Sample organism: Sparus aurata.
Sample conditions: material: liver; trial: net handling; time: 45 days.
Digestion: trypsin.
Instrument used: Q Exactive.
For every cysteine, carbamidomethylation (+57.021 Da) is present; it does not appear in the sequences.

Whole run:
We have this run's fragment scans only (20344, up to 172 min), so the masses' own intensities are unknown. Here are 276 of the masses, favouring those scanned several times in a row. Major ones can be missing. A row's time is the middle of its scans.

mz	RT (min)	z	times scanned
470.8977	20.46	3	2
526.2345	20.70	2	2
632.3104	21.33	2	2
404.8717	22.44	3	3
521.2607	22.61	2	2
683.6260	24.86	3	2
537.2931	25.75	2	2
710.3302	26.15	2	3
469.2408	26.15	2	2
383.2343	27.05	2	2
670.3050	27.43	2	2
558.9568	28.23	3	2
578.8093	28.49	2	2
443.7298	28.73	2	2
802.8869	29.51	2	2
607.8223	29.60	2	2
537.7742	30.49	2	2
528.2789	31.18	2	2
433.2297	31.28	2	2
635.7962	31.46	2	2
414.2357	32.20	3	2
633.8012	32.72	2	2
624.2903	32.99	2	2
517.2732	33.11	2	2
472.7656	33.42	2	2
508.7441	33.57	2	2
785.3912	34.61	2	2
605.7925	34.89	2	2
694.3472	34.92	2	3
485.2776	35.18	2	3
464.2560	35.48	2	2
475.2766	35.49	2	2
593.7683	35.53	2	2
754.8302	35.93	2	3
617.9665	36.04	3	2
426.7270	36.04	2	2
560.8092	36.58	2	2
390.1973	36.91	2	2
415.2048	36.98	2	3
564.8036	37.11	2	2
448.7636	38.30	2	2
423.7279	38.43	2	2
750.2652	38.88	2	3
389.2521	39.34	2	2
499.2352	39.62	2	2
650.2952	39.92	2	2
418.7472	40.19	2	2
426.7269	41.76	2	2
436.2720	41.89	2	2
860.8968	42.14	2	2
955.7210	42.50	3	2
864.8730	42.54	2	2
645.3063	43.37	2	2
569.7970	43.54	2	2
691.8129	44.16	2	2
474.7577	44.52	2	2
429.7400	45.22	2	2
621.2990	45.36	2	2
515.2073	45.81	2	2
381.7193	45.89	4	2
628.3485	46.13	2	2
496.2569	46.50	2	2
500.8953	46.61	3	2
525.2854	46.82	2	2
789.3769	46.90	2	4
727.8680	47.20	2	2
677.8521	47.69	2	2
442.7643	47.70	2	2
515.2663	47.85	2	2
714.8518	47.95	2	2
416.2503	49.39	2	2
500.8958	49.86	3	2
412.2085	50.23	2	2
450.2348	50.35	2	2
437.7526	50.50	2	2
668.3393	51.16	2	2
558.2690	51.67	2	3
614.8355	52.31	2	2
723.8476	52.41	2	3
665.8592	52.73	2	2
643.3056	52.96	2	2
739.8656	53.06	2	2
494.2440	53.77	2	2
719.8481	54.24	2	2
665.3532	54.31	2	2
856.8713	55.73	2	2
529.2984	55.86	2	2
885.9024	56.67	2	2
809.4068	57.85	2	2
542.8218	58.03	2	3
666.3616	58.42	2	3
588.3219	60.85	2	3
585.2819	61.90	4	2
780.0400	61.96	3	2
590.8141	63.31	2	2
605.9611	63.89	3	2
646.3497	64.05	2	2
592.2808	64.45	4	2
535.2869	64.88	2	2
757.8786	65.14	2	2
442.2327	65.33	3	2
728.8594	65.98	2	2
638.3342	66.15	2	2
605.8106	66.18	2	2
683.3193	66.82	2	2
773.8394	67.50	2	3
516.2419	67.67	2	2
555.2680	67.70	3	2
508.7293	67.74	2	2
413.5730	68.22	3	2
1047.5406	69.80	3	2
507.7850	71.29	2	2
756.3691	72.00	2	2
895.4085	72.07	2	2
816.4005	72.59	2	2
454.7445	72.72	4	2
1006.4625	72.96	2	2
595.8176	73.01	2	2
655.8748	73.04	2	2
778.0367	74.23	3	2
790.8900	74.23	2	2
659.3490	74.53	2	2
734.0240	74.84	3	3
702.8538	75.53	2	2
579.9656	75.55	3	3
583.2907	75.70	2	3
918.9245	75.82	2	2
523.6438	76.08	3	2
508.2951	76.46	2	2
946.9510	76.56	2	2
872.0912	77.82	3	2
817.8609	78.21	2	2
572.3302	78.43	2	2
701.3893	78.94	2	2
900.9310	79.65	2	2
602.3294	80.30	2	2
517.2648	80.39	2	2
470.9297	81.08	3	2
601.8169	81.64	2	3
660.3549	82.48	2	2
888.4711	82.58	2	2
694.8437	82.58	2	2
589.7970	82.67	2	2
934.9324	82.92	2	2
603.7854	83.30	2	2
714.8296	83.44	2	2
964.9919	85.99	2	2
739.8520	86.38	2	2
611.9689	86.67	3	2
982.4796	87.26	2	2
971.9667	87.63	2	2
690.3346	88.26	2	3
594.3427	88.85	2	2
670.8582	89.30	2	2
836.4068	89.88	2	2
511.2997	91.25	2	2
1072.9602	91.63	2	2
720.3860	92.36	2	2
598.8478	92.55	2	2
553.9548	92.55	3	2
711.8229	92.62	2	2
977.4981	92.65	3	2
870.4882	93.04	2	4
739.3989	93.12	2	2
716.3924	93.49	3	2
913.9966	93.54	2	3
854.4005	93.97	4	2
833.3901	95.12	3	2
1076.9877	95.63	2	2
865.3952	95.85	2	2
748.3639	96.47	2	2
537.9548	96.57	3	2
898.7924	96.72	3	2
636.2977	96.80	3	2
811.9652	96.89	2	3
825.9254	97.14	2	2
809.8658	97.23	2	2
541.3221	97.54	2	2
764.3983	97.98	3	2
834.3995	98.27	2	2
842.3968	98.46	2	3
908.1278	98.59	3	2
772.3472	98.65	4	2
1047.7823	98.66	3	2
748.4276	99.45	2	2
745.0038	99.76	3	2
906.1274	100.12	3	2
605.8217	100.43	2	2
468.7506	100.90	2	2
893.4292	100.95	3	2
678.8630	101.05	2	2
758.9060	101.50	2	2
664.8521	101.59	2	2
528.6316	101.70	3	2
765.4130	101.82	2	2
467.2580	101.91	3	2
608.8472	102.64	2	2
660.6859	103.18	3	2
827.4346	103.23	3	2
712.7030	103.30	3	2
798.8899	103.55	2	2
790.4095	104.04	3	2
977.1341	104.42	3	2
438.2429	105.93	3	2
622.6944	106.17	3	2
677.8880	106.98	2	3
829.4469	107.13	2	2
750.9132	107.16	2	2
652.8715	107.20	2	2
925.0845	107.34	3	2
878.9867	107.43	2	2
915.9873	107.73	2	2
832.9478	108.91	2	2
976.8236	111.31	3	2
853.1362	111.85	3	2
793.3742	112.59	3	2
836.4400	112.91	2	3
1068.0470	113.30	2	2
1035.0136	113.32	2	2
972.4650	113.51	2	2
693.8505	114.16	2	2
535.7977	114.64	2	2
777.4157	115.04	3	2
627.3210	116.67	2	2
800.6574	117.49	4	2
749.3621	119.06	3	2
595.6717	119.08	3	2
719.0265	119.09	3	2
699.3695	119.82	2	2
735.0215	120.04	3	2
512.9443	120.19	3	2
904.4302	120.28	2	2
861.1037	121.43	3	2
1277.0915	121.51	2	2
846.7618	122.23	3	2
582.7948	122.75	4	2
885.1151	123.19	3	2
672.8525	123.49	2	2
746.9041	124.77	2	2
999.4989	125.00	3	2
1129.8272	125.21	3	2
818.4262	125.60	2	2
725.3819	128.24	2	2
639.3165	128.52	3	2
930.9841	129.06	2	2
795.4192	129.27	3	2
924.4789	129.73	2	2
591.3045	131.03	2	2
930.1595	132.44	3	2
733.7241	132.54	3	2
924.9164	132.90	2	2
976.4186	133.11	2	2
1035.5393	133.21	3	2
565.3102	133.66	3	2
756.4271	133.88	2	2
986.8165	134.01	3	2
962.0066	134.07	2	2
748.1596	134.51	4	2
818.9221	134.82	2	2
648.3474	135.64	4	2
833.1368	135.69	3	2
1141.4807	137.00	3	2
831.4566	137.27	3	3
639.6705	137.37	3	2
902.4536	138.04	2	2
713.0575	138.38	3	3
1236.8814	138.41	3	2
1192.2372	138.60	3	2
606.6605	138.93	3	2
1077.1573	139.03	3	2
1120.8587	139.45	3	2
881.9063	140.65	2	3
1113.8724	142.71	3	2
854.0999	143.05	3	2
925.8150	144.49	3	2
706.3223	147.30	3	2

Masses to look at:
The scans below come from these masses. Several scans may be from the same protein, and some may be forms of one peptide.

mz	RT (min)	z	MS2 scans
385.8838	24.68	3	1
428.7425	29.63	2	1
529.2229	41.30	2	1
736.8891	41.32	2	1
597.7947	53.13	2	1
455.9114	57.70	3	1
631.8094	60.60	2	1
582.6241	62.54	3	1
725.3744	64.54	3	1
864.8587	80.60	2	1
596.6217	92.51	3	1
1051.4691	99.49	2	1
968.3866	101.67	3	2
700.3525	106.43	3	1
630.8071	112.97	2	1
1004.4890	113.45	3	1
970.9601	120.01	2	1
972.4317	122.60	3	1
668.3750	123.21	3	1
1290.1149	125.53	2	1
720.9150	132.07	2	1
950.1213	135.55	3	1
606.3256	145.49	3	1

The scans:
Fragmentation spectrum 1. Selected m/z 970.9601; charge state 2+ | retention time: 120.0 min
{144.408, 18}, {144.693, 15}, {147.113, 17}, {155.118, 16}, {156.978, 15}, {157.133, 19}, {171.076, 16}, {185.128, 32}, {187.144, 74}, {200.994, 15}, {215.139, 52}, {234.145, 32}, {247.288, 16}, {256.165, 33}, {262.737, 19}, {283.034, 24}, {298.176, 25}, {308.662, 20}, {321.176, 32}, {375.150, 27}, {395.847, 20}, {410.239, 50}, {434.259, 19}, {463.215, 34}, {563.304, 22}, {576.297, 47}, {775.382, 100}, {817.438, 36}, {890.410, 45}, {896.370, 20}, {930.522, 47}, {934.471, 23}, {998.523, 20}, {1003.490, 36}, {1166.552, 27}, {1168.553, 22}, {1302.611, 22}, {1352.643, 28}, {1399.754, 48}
Top candidate: TITSADWYLDPDELSSK
Certainty: 99%
Peak labels:
147.113 y1
234.145 y2
321.176 y3
434.259 y4
563.304 y5
775.382 y7
890.410 y8
1003.490 y9
1352.643 y11
215.139 b2
298.176 b3-H2O
187.144 a2
375.150 int(TSAD)
Likely also present: IAAATIGNANILLQIDNSK, charge 2, m/z 970.54; its peaks: b2 185.128, b3 256.165, y4 463.215, y5 576.297, y7 817.438, y8 930.522, y13 1399.754

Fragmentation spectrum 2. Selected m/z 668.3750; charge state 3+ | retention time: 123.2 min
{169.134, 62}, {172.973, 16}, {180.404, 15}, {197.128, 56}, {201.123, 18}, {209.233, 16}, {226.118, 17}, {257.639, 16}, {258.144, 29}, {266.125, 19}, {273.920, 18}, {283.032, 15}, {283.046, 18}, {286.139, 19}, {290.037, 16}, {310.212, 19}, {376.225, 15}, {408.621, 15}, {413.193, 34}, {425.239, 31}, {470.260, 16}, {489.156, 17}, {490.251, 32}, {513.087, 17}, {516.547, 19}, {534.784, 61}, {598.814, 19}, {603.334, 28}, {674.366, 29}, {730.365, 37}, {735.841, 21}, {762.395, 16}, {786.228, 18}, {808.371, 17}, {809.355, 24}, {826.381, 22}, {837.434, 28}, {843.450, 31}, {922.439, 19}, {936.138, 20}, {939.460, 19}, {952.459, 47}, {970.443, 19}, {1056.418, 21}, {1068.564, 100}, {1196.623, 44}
Top candidate: LGVPVLDIGAPQLSMHSIR
Certainty: 60%
Peak labels:
730.365 y6
843.450 y7
1068.564 y9
534.784 y9^2
1196.623 y11
598.814 y11^2
226.118 int(GAP)
286.139 int(DIG)
310.212 int(PVL)
425.239 int(PVLD)
Likely also present: QHFPSTQLLDYALDVEK, charge 3, m/z 668.67; its peaks: b2 266.125, b3 413.193, y4 490.251, y5 603.334, b7 826.381, y7 837.434, y8 952.459

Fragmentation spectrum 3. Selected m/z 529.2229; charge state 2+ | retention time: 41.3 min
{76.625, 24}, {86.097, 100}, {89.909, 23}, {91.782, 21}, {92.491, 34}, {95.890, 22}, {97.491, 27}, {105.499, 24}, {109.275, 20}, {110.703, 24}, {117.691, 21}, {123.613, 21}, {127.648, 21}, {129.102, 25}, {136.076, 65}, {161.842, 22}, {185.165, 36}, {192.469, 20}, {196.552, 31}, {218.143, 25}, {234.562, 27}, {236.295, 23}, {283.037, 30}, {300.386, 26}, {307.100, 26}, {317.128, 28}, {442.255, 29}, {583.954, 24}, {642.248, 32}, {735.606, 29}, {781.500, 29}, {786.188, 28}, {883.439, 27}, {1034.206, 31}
Top candidate: VCGVCCRF
Certainty: 90%
Peak labels:
642.248 y4
317.128 b3

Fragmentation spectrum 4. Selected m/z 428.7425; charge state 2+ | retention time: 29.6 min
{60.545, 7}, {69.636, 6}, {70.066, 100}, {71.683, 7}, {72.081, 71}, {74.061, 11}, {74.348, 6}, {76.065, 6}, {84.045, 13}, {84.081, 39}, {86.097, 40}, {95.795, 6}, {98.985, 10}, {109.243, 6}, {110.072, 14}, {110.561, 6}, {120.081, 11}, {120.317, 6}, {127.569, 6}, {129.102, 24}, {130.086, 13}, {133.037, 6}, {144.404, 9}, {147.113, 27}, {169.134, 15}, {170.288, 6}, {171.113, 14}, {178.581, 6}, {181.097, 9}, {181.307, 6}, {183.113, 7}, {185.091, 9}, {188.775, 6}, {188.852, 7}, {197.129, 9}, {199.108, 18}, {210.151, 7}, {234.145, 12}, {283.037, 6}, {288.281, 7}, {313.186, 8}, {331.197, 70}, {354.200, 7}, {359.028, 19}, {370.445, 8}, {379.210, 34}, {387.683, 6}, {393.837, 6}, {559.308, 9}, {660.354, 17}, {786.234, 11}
Top candidate: VPTIDPSK
Certainty: 99%
Peak labels:
147.113 y1
234.145 y2
331.197 y3
559.308 y5
660.354 y6
379.210 y7^2
197.129 b2
129.102 y1-H2O
130.086 y1-NH3
313.186 y3-H2O
169.134 a2
171.113 int(PT-CO)
181.097 int(PT-H2O)
185.091 int(PS)
199.108 int(PT)
70.066 imm. P
72.081 imm. V
74.061 imm. T
84.081 imm. K-NH3
86.097 imm. L/I

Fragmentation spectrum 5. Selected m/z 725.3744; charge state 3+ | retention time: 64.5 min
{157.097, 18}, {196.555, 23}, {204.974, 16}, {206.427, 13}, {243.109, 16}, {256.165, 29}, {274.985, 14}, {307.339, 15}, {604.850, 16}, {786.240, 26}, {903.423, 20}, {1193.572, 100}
Top candidate: VGVIDNPTGKPSEDNTVLYR
Certainty: 60%
Peak labels:
1193.572 y10
903.423 y16^2
157.097 b2
256.165 b3

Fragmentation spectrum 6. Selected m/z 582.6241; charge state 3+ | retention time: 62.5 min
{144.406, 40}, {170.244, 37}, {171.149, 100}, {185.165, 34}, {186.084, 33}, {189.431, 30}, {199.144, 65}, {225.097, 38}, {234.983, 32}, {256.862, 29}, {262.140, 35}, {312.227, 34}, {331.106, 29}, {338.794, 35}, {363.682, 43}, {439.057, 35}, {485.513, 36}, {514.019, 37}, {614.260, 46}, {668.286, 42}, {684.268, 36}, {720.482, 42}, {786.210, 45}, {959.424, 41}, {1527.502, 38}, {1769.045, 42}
Top candidate: VVVLMGSTSDLAHCEK
Certainty: 60%
Peak labels:
959.424 y8
668.286 y12^2
199.144 b2
171.149 a2
312.227 int(VVL)

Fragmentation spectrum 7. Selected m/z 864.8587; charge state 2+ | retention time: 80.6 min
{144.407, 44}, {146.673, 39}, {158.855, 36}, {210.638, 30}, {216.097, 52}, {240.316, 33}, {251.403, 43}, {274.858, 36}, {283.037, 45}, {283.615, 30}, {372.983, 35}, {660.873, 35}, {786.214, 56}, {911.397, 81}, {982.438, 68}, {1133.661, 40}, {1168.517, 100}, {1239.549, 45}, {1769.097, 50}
Top candidate: SQNCAWACTNDVFR
Certainty: 90%
Peak labels:
911.397 y7
982.438 y8
1168.517 y9
1239.549 y10
216.097 b2

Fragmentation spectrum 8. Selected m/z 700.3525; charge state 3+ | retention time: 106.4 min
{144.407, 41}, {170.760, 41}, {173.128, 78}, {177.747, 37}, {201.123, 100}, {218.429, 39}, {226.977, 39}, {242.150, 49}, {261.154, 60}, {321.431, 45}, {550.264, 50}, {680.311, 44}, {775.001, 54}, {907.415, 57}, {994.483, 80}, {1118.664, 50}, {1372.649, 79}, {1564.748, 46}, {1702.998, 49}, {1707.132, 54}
Top candidate: LSLQDAVHQSIIDESMANK
Certainty: 90%
Peak labels:
261.154 y2
550.264 y5
907.415 y8
1372.649 y12
201.123 b2
173.128 a2

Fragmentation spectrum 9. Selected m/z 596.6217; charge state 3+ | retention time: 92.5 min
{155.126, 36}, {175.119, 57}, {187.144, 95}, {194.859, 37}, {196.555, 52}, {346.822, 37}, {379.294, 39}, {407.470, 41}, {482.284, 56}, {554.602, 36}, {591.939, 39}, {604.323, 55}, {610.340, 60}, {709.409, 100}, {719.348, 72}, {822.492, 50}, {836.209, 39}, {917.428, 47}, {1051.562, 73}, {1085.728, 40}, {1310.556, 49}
Top candidate: FSDCNLNDLVQHGLR
Certainty: 90%
Peak labels:
175.119 y1
482.284 y4
610.340 y5
709.409 y6
822.492 y7
1051.562 y9

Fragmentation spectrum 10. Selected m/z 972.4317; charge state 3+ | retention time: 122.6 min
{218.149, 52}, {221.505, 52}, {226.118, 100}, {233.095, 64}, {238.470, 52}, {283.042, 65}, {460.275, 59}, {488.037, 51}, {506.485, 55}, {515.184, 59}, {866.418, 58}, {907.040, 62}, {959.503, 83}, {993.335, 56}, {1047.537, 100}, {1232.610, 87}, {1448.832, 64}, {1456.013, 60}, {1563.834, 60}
Top candidate: MEMFFKDDANNDPQWSEEQLLEAK
Certainty: 60%
Peak labels:
218.149 y2
460.275 y4
959.503 y8
1232.610 y10
233.095 a2

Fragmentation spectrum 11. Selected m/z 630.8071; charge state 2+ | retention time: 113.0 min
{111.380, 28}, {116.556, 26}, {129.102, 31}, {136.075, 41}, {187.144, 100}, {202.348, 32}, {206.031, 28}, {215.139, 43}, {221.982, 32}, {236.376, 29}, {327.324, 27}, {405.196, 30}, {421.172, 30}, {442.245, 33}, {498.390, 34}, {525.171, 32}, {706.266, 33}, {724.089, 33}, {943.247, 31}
Top candidate: KLEANEGNEEK
Certainty: 60%
Peak labels:
405.196 y3
129.102 y1-H2O

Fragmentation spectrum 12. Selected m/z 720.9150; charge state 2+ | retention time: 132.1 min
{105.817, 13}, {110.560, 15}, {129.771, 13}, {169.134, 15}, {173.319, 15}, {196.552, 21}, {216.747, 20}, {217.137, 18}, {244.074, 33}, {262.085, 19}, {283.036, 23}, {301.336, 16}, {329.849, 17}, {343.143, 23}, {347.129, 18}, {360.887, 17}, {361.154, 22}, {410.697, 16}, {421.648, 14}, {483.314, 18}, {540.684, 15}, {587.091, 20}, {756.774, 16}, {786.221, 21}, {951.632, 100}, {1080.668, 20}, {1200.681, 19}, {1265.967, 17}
Top candidate: CTVEPVAGLLLLR
Certainty: 90%
Peak labels:
951.632 y9
1080.668 y10
262.085 b2
361.154 b3
244.074 b2-H2O
343.143 b3-H2O

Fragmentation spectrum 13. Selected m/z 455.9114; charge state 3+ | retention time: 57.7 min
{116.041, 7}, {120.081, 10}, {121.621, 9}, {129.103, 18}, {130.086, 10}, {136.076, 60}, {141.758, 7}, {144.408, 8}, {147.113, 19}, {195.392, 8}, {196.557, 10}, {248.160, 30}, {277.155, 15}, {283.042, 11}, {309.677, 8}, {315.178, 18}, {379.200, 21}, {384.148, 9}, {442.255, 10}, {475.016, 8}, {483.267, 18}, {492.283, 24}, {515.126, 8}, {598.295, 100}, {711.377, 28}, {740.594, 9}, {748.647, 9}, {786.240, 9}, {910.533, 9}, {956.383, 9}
Top candidate: SRAPADLYLMTK
Certainty: 99%
Peak labels:
147.113 y1
248.160 y2
379.200 y3
492.283 y4
315.178 b3
483.267 b5
598.295 b6
711.377 b7
129.103 y1-H2O
130.086 y1-NH3
277.155 int(LY)
136.076 imm. Y

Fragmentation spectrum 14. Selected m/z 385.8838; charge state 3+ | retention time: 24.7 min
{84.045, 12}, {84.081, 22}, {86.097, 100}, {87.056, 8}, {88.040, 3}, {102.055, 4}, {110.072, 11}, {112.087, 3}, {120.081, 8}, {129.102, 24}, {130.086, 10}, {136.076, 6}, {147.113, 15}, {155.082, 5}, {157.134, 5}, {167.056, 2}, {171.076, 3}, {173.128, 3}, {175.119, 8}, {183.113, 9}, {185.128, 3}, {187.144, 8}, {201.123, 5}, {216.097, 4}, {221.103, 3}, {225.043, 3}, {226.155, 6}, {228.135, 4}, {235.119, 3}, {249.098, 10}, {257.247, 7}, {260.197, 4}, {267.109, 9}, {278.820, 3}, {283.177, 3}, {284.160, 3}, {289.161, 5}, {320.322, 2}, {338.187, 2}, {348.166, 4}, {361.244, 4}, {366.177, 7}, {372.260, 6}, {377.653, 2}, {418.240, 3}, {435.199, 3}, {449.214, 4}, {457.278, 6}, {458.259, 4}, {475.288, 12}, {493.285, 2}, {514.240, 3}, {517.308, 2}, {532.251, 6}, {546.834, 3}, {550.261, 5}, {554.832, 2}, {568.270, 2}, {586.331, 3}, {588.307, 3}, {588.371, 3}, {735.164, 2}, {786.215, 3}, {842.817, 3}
Top candidate: EHVTTINTLK
Certainty: 99%
Peak labels:
147.113 y1
260.197 y2
361.244 y3
475.288 y4
588.371 y5
267.109 b2
366.177 b3
568.270 b5
129.102 y1-H2O
130.086 y1-NH3
457.278 y4-H2O
458.259 y4-NH3
249.098 b2-H2O
348.166 b3-H2O
449.214 b4-H2O
550.261 b5-H2O
102.055 a1
173.128 int(VT-CO)
183.113 int(VT-H2O)
201.123 int(VT)
216.097 int(NT)
228.135 int(IN)
84.045 imm. E-H2O
84.081 imm. K-NH3
86.097 imm. L/I
87.056 imm. N
110.072 imm. H

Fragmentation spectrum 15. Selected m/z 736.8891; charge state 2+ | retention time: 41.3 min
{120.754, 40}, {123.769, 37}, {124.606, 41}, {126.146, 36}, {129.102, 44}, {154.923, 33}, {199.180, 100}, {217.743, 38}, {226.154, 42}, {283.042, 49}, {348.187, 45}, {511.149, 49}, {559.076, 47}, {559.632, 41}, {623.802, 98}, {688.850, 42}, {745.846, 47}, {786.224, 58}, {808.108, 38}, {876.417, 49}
Top candidate: KPAPKTANETSNSK
Certainty: 60%
Peak labels:
348.187 y3
226.154 b2
129.102 y1-H2O

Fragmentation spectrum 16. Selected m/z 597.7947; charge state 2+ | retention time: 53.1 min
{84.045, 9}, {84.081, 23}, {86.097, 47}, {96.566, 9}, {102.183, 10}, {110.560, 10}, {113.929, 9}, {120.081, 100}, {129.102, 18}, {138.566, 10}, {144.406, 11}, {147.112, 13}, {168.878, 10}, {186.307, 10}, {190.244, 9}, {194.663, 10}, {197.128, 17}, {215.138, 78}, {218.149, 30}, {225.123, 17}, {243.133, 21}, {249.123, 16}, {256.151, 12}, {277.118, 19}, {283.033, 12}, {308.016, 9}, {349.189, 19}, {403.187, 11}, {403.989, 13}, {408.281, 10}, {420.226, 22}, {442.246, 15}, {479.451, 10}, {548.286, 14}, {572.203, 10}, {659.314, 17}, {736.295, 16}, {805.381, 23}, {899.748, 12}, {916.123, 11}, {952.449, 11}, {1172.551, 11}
Top candidate: ELFEQQAMAK
Certainty: 99%
Peak labels:
147.112 y1
218.149 y2
349.189 y3
420.226 y4
548.286 y5
805.381 y7
952.449 y8
243.133 b2
129.102 y1-H2O
659.314 y6-NH3
225.123 b2-H2O
215.138 a2
249.123 int(FE-CO)
277.118 int(FE)
84.045 imm. E-H2O
84.081 imm. K-NH3
86.097 imm. L/I
120.081 imm. F

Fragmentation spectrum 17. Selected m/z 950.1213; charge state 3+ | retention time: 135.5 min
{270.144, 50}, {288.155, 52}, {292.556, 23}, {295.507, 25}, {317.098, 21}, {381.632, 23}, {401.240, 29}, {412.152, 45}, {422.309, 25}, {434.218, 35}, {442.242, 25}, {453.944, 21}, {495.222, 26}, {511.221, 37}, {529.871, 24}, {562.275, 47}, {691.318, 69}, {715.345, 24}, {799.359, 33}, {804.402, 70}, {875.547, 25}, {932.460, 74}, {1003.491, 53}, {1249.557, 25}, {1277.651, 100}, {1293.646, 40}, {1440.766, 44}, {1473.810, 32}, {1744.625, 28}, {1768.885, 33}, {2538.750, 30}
Top candidate: SSILLDVKPWDDETDMAQLEQCVR
Certainty: 90%
Peak labels:
434.218 y3
562.275 y4
691.318 y5
804.402 y6
932.460 y7
1003.491 y8
1249.557 y10
288.155 b3
401.240 b4
270.144 b3-H2O

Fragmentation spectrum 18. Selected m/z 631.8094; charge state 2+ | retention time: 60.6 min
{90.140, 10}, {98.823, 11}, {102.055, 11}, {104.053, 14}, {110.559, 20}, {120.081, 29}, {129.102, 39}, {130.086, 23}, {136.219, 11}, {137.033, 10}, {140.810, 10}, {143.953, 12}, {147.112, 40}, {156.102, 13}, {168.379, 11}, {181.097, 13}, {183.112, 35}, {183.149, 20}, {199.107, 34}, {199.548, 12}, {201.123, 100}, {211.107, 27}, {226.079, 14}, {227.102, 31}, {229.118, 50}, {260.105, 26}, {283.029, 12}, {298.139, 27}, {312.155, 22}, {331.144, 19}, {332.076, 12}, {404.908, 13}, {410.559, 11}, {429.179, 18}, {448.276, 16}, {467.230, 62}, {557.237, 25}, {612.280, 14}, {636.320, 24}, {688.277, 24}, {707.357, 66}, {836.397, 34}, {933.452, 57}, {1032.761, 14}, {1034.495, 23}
Top candidate: EVTPEAMQMVK
Certainty: 99%
Peak labels:
147.112 y1
636.320 y5
707.357 y6
836.397 y7
933.452 y8
467.230 y8^2
1034.495 y9
229.118 b2
129.102 y1-H2O
130.086 y1-NH3
211.107 b2-H2O
312.155 b3-H2O
102.055 a1
201.123 a2
181.097 int(TP-H2O)
199.107 int(TP)
227.102 int(PE)
260.105 int(MQ)
298.139 int(PEA)
331.144 int(AMQ)
429.179 int(PEAM)
557.237 int(PEAMQ)
688.277 int(PEAMQM)
104.053 imm. M

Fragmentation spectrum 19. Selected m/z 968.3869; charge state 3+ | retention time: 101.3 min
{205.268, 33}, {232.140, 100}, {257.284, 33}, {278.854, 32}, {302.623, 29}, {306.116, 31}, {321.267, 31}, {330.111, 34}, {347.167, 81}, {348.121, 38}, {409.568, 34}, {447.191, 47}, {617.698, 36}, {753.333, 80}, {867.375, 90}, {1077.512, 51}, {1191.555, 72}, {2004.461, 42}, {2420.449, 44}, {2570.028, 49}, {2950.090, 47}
Top candidate: DTMVCGGGGAESGCNGDSGGPLNCFVDGR
Certainty: 90%
Peak labels:
232.140 y2
347.167 y3
753.333 y6
867.375 y7
1077.512 y9
1191.555 y11
348.121 b3
447.191 b4
330.111 b3-H2O

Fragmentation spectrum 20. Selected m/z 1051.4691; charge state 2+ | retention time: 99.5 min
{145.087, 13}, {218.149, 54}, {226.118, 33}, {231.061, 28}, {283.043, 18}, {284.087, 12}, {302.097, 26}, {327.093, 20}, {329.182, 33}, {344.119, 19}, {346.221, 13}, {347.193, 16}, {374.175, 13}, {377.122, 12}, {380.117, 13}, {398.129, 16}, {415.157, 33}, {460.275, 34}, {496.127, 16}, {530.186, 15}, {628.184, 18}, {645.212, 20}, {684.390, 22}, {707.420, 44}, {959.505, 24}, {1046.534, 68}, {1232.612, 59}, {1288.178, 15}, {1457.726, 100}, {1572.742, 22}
Top candidate: DDANNDPQWSEEQLLEAK
Certainty: 99%
Peak labels:
218.149 y2
347.193 y3
460.275 y4
959.505 y8
1046.534 y9
1232.612 y10
1457.726 y12
1572.742 y13
231.061 b2
302.097 b3
530.186 b5
645.212 b6
329.182 y3-H2O
684.390 y6-NH3
284.087 b3-H2O
398.129 b4-H2O
628.184 b6-NH3
226.118 int(PQ)
344.119 int(NND)
415.157 int(DANN)

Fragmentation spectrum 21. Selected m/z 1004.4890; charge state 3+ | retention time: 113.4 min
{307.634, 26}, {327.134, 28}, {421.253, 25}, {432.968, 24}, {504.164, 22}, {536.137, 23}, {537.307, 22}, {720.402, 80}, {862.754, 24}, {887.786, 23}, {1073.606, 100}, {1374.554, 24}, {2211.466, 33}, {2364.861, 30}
Top candidate: YYVHGIASFVSGYGCNYPQKPTVFTR
Certainty: 60%
Peak labels:
720.402 y6
1073.606 y9
537.307 y9^2
862.754 y23^3
327.134 b2

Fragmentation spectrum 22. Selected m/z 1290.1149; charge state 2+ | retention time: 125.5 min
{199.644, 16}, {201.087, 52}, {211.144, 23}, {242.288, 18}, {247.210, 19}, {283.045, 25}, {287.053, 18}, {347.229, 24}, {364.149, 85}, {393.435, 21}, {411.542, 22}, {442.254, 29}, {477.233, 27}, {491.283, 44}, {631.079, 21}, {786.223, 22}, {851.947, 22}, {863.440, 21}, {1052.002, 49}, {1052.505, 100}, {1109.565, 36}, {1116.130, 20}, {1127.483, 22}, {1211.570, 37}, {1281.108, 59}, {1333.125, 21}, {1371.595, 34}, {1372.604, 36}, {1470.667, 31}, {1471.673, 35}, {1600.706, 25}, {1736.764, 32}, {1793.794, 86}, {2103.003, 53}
Top candidate: EAYLPLVGHEVCSSSSWWGSTVK
Certainty: 99%
Peak labels:
347.229 y3
491.283 y5
863.440 y7
1211.570 y11
1371.595 y12
1470.667 y13
1736.764 y15
1793.794 y16
2103.003 y19
1052.002 y19^2
201.087 b2
364.149 b3
477.233 b4
1109.565 b10
1281.108 prec-H2O^2
211.144 int(LP)
1052.505 y19^2 iso1
1372.604 y12 iso1
1471.673 y13 iso1

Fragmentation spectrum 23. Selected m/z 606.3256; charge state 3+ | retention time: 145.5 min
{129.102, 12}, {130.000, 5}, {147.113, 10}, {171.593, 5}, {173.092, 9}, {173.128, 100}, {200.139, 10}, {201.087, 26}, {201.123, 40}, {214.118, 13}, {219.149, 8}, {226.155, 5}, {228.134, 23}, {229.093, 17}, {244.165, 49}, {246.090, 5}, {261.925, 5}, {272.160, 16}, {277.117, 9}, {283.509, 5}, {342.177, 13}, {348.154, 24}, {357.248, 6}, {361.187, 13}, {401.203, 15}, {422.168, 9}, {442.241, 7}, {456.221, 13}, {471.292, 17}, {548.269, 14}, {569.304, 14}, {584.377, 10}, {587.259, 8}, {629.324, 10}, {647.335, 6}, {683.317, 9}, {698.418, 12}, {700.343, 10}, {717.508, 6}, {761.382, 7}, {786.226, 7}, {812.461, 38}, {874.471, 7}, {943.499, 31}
Top candidate: SLAEFVNIMNNLNLPK
Certainty: 99%
Peak labels:
147.113 y1
244.165 y2
357.248 y3
471.292 y4
584.377 y5
698.418 y6
812.461 y7
943.499 y8
201.123 b2
272.160 b3
401.203 b4
548.269 b5
647.335 b6
761.382 b7
874.471 b8
129.102 y1-H2O
226.155 y2-H2O
629.324 b6-H2O
173.128 a2
173.092 int(AE-CO)
200.139 int(NI-CO)
201.087 int(AE)
214.118 int(VN)
228.134 int(NI)
229.093 int(NN)
246.090 int(MN)
277.117 int(EF)
342.177 int(NNL)
348.154 int(AEF)
361.187 int(FVN)
456.221 int(NNLN)

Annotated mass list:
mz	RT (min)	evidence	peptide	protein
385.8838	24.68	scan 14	EHVTTINTLK	DSP
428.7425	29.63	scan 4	VPTIDPSK	DSP
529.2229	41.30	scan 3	VCGVCCRF	hamp
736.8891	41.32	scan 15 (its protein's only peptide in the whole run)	KPAPKTANETSNSK (uncertain)	Nucleolysin TIAR (A0A671W0B9), if the peptide is right (rests on one peptide)
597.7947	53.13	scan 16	ELFEQQAMAK	KARS1
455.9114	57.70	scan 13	SRAPADLYLMTK	ASS1
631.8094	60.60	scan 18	EVTPEAMQMVK	PAICS
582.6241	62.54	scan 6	VVVLMGSTSDLAHCEK (uncertain)	PAICS, if the peptide is right
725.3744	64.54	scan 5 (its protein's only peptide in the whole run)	VGVIDNPTGKPSEDNTVLYR (uncertain)	UGGT2, if the peptide is right (rests on one peptide)
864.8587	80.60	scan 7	SQNCAWACTNDVFR	NTF2-related export protein (A0A671U1T9)
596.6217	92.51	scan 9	FSDCNLNDLVQHGLR	PSMA1
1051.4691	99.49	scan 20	DDANNDPQWSEEQLLEAK	PAICS
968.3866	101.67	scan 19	DTMVCGGGGAESGCNGDSGGPLNCFVDGR	CELA1
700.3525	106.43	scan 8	LSLQDAVHQSIIDESMANK	DSP
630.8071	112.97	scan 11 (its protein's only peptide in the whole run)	KLEANEGNEEK (uncertain)	AXIN1, if the peptide is right (rests on one peptide)
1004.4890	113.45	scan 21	YYVHGIASFVSGYGCNYPQKPTVFTR (uncertain)	CELA1, if the peptide is right
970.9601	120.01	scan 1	TITSADWYLDPDELSSK	KYAT3
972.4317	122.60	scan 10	MEMFFKDDANNDPQWSEEQLLEAK (uncertain)	PAICS, if the peptide is right
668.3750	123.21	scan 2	LGVPVLDIGAPQLSMHSIR (uncertain)	DNPEP, if the peptide is right
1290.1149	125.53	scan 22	EAYLPLVGHEVCSSSSWWGSTVK	CELA1
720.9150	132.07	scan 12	CTVEPVAGLLLLR	DSP
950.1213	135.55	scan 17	SSILLDVKPWDDETDMAQLEQCVR	eef1da
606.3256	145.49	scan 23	SLAEFVNIMNNLNLPK	ETHE1

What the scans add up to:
- Scans 4, 8, 12 and 14: 4 peptides of Desmoplakin (DSP, A0A671Y523). These scans cover residues 1452-1461, 1803-1810, 2032-2044 and 2516-2534 of its 2715 residues.
- Scans 18 and 20: 2 peptides of PurE domain-containing protein (PAICS, A0A671TYT7). These scans cover residues 746-763 and 850-860 of its 1039 residues. Scans 6 and 10 may belong here too.
- Scans 19 and 22: 2 peptides of pancreatic elastase (CELA1, A0A671UE78). These scans cover residues 178-229 of its 268 residues. Scan 21 may belong here too.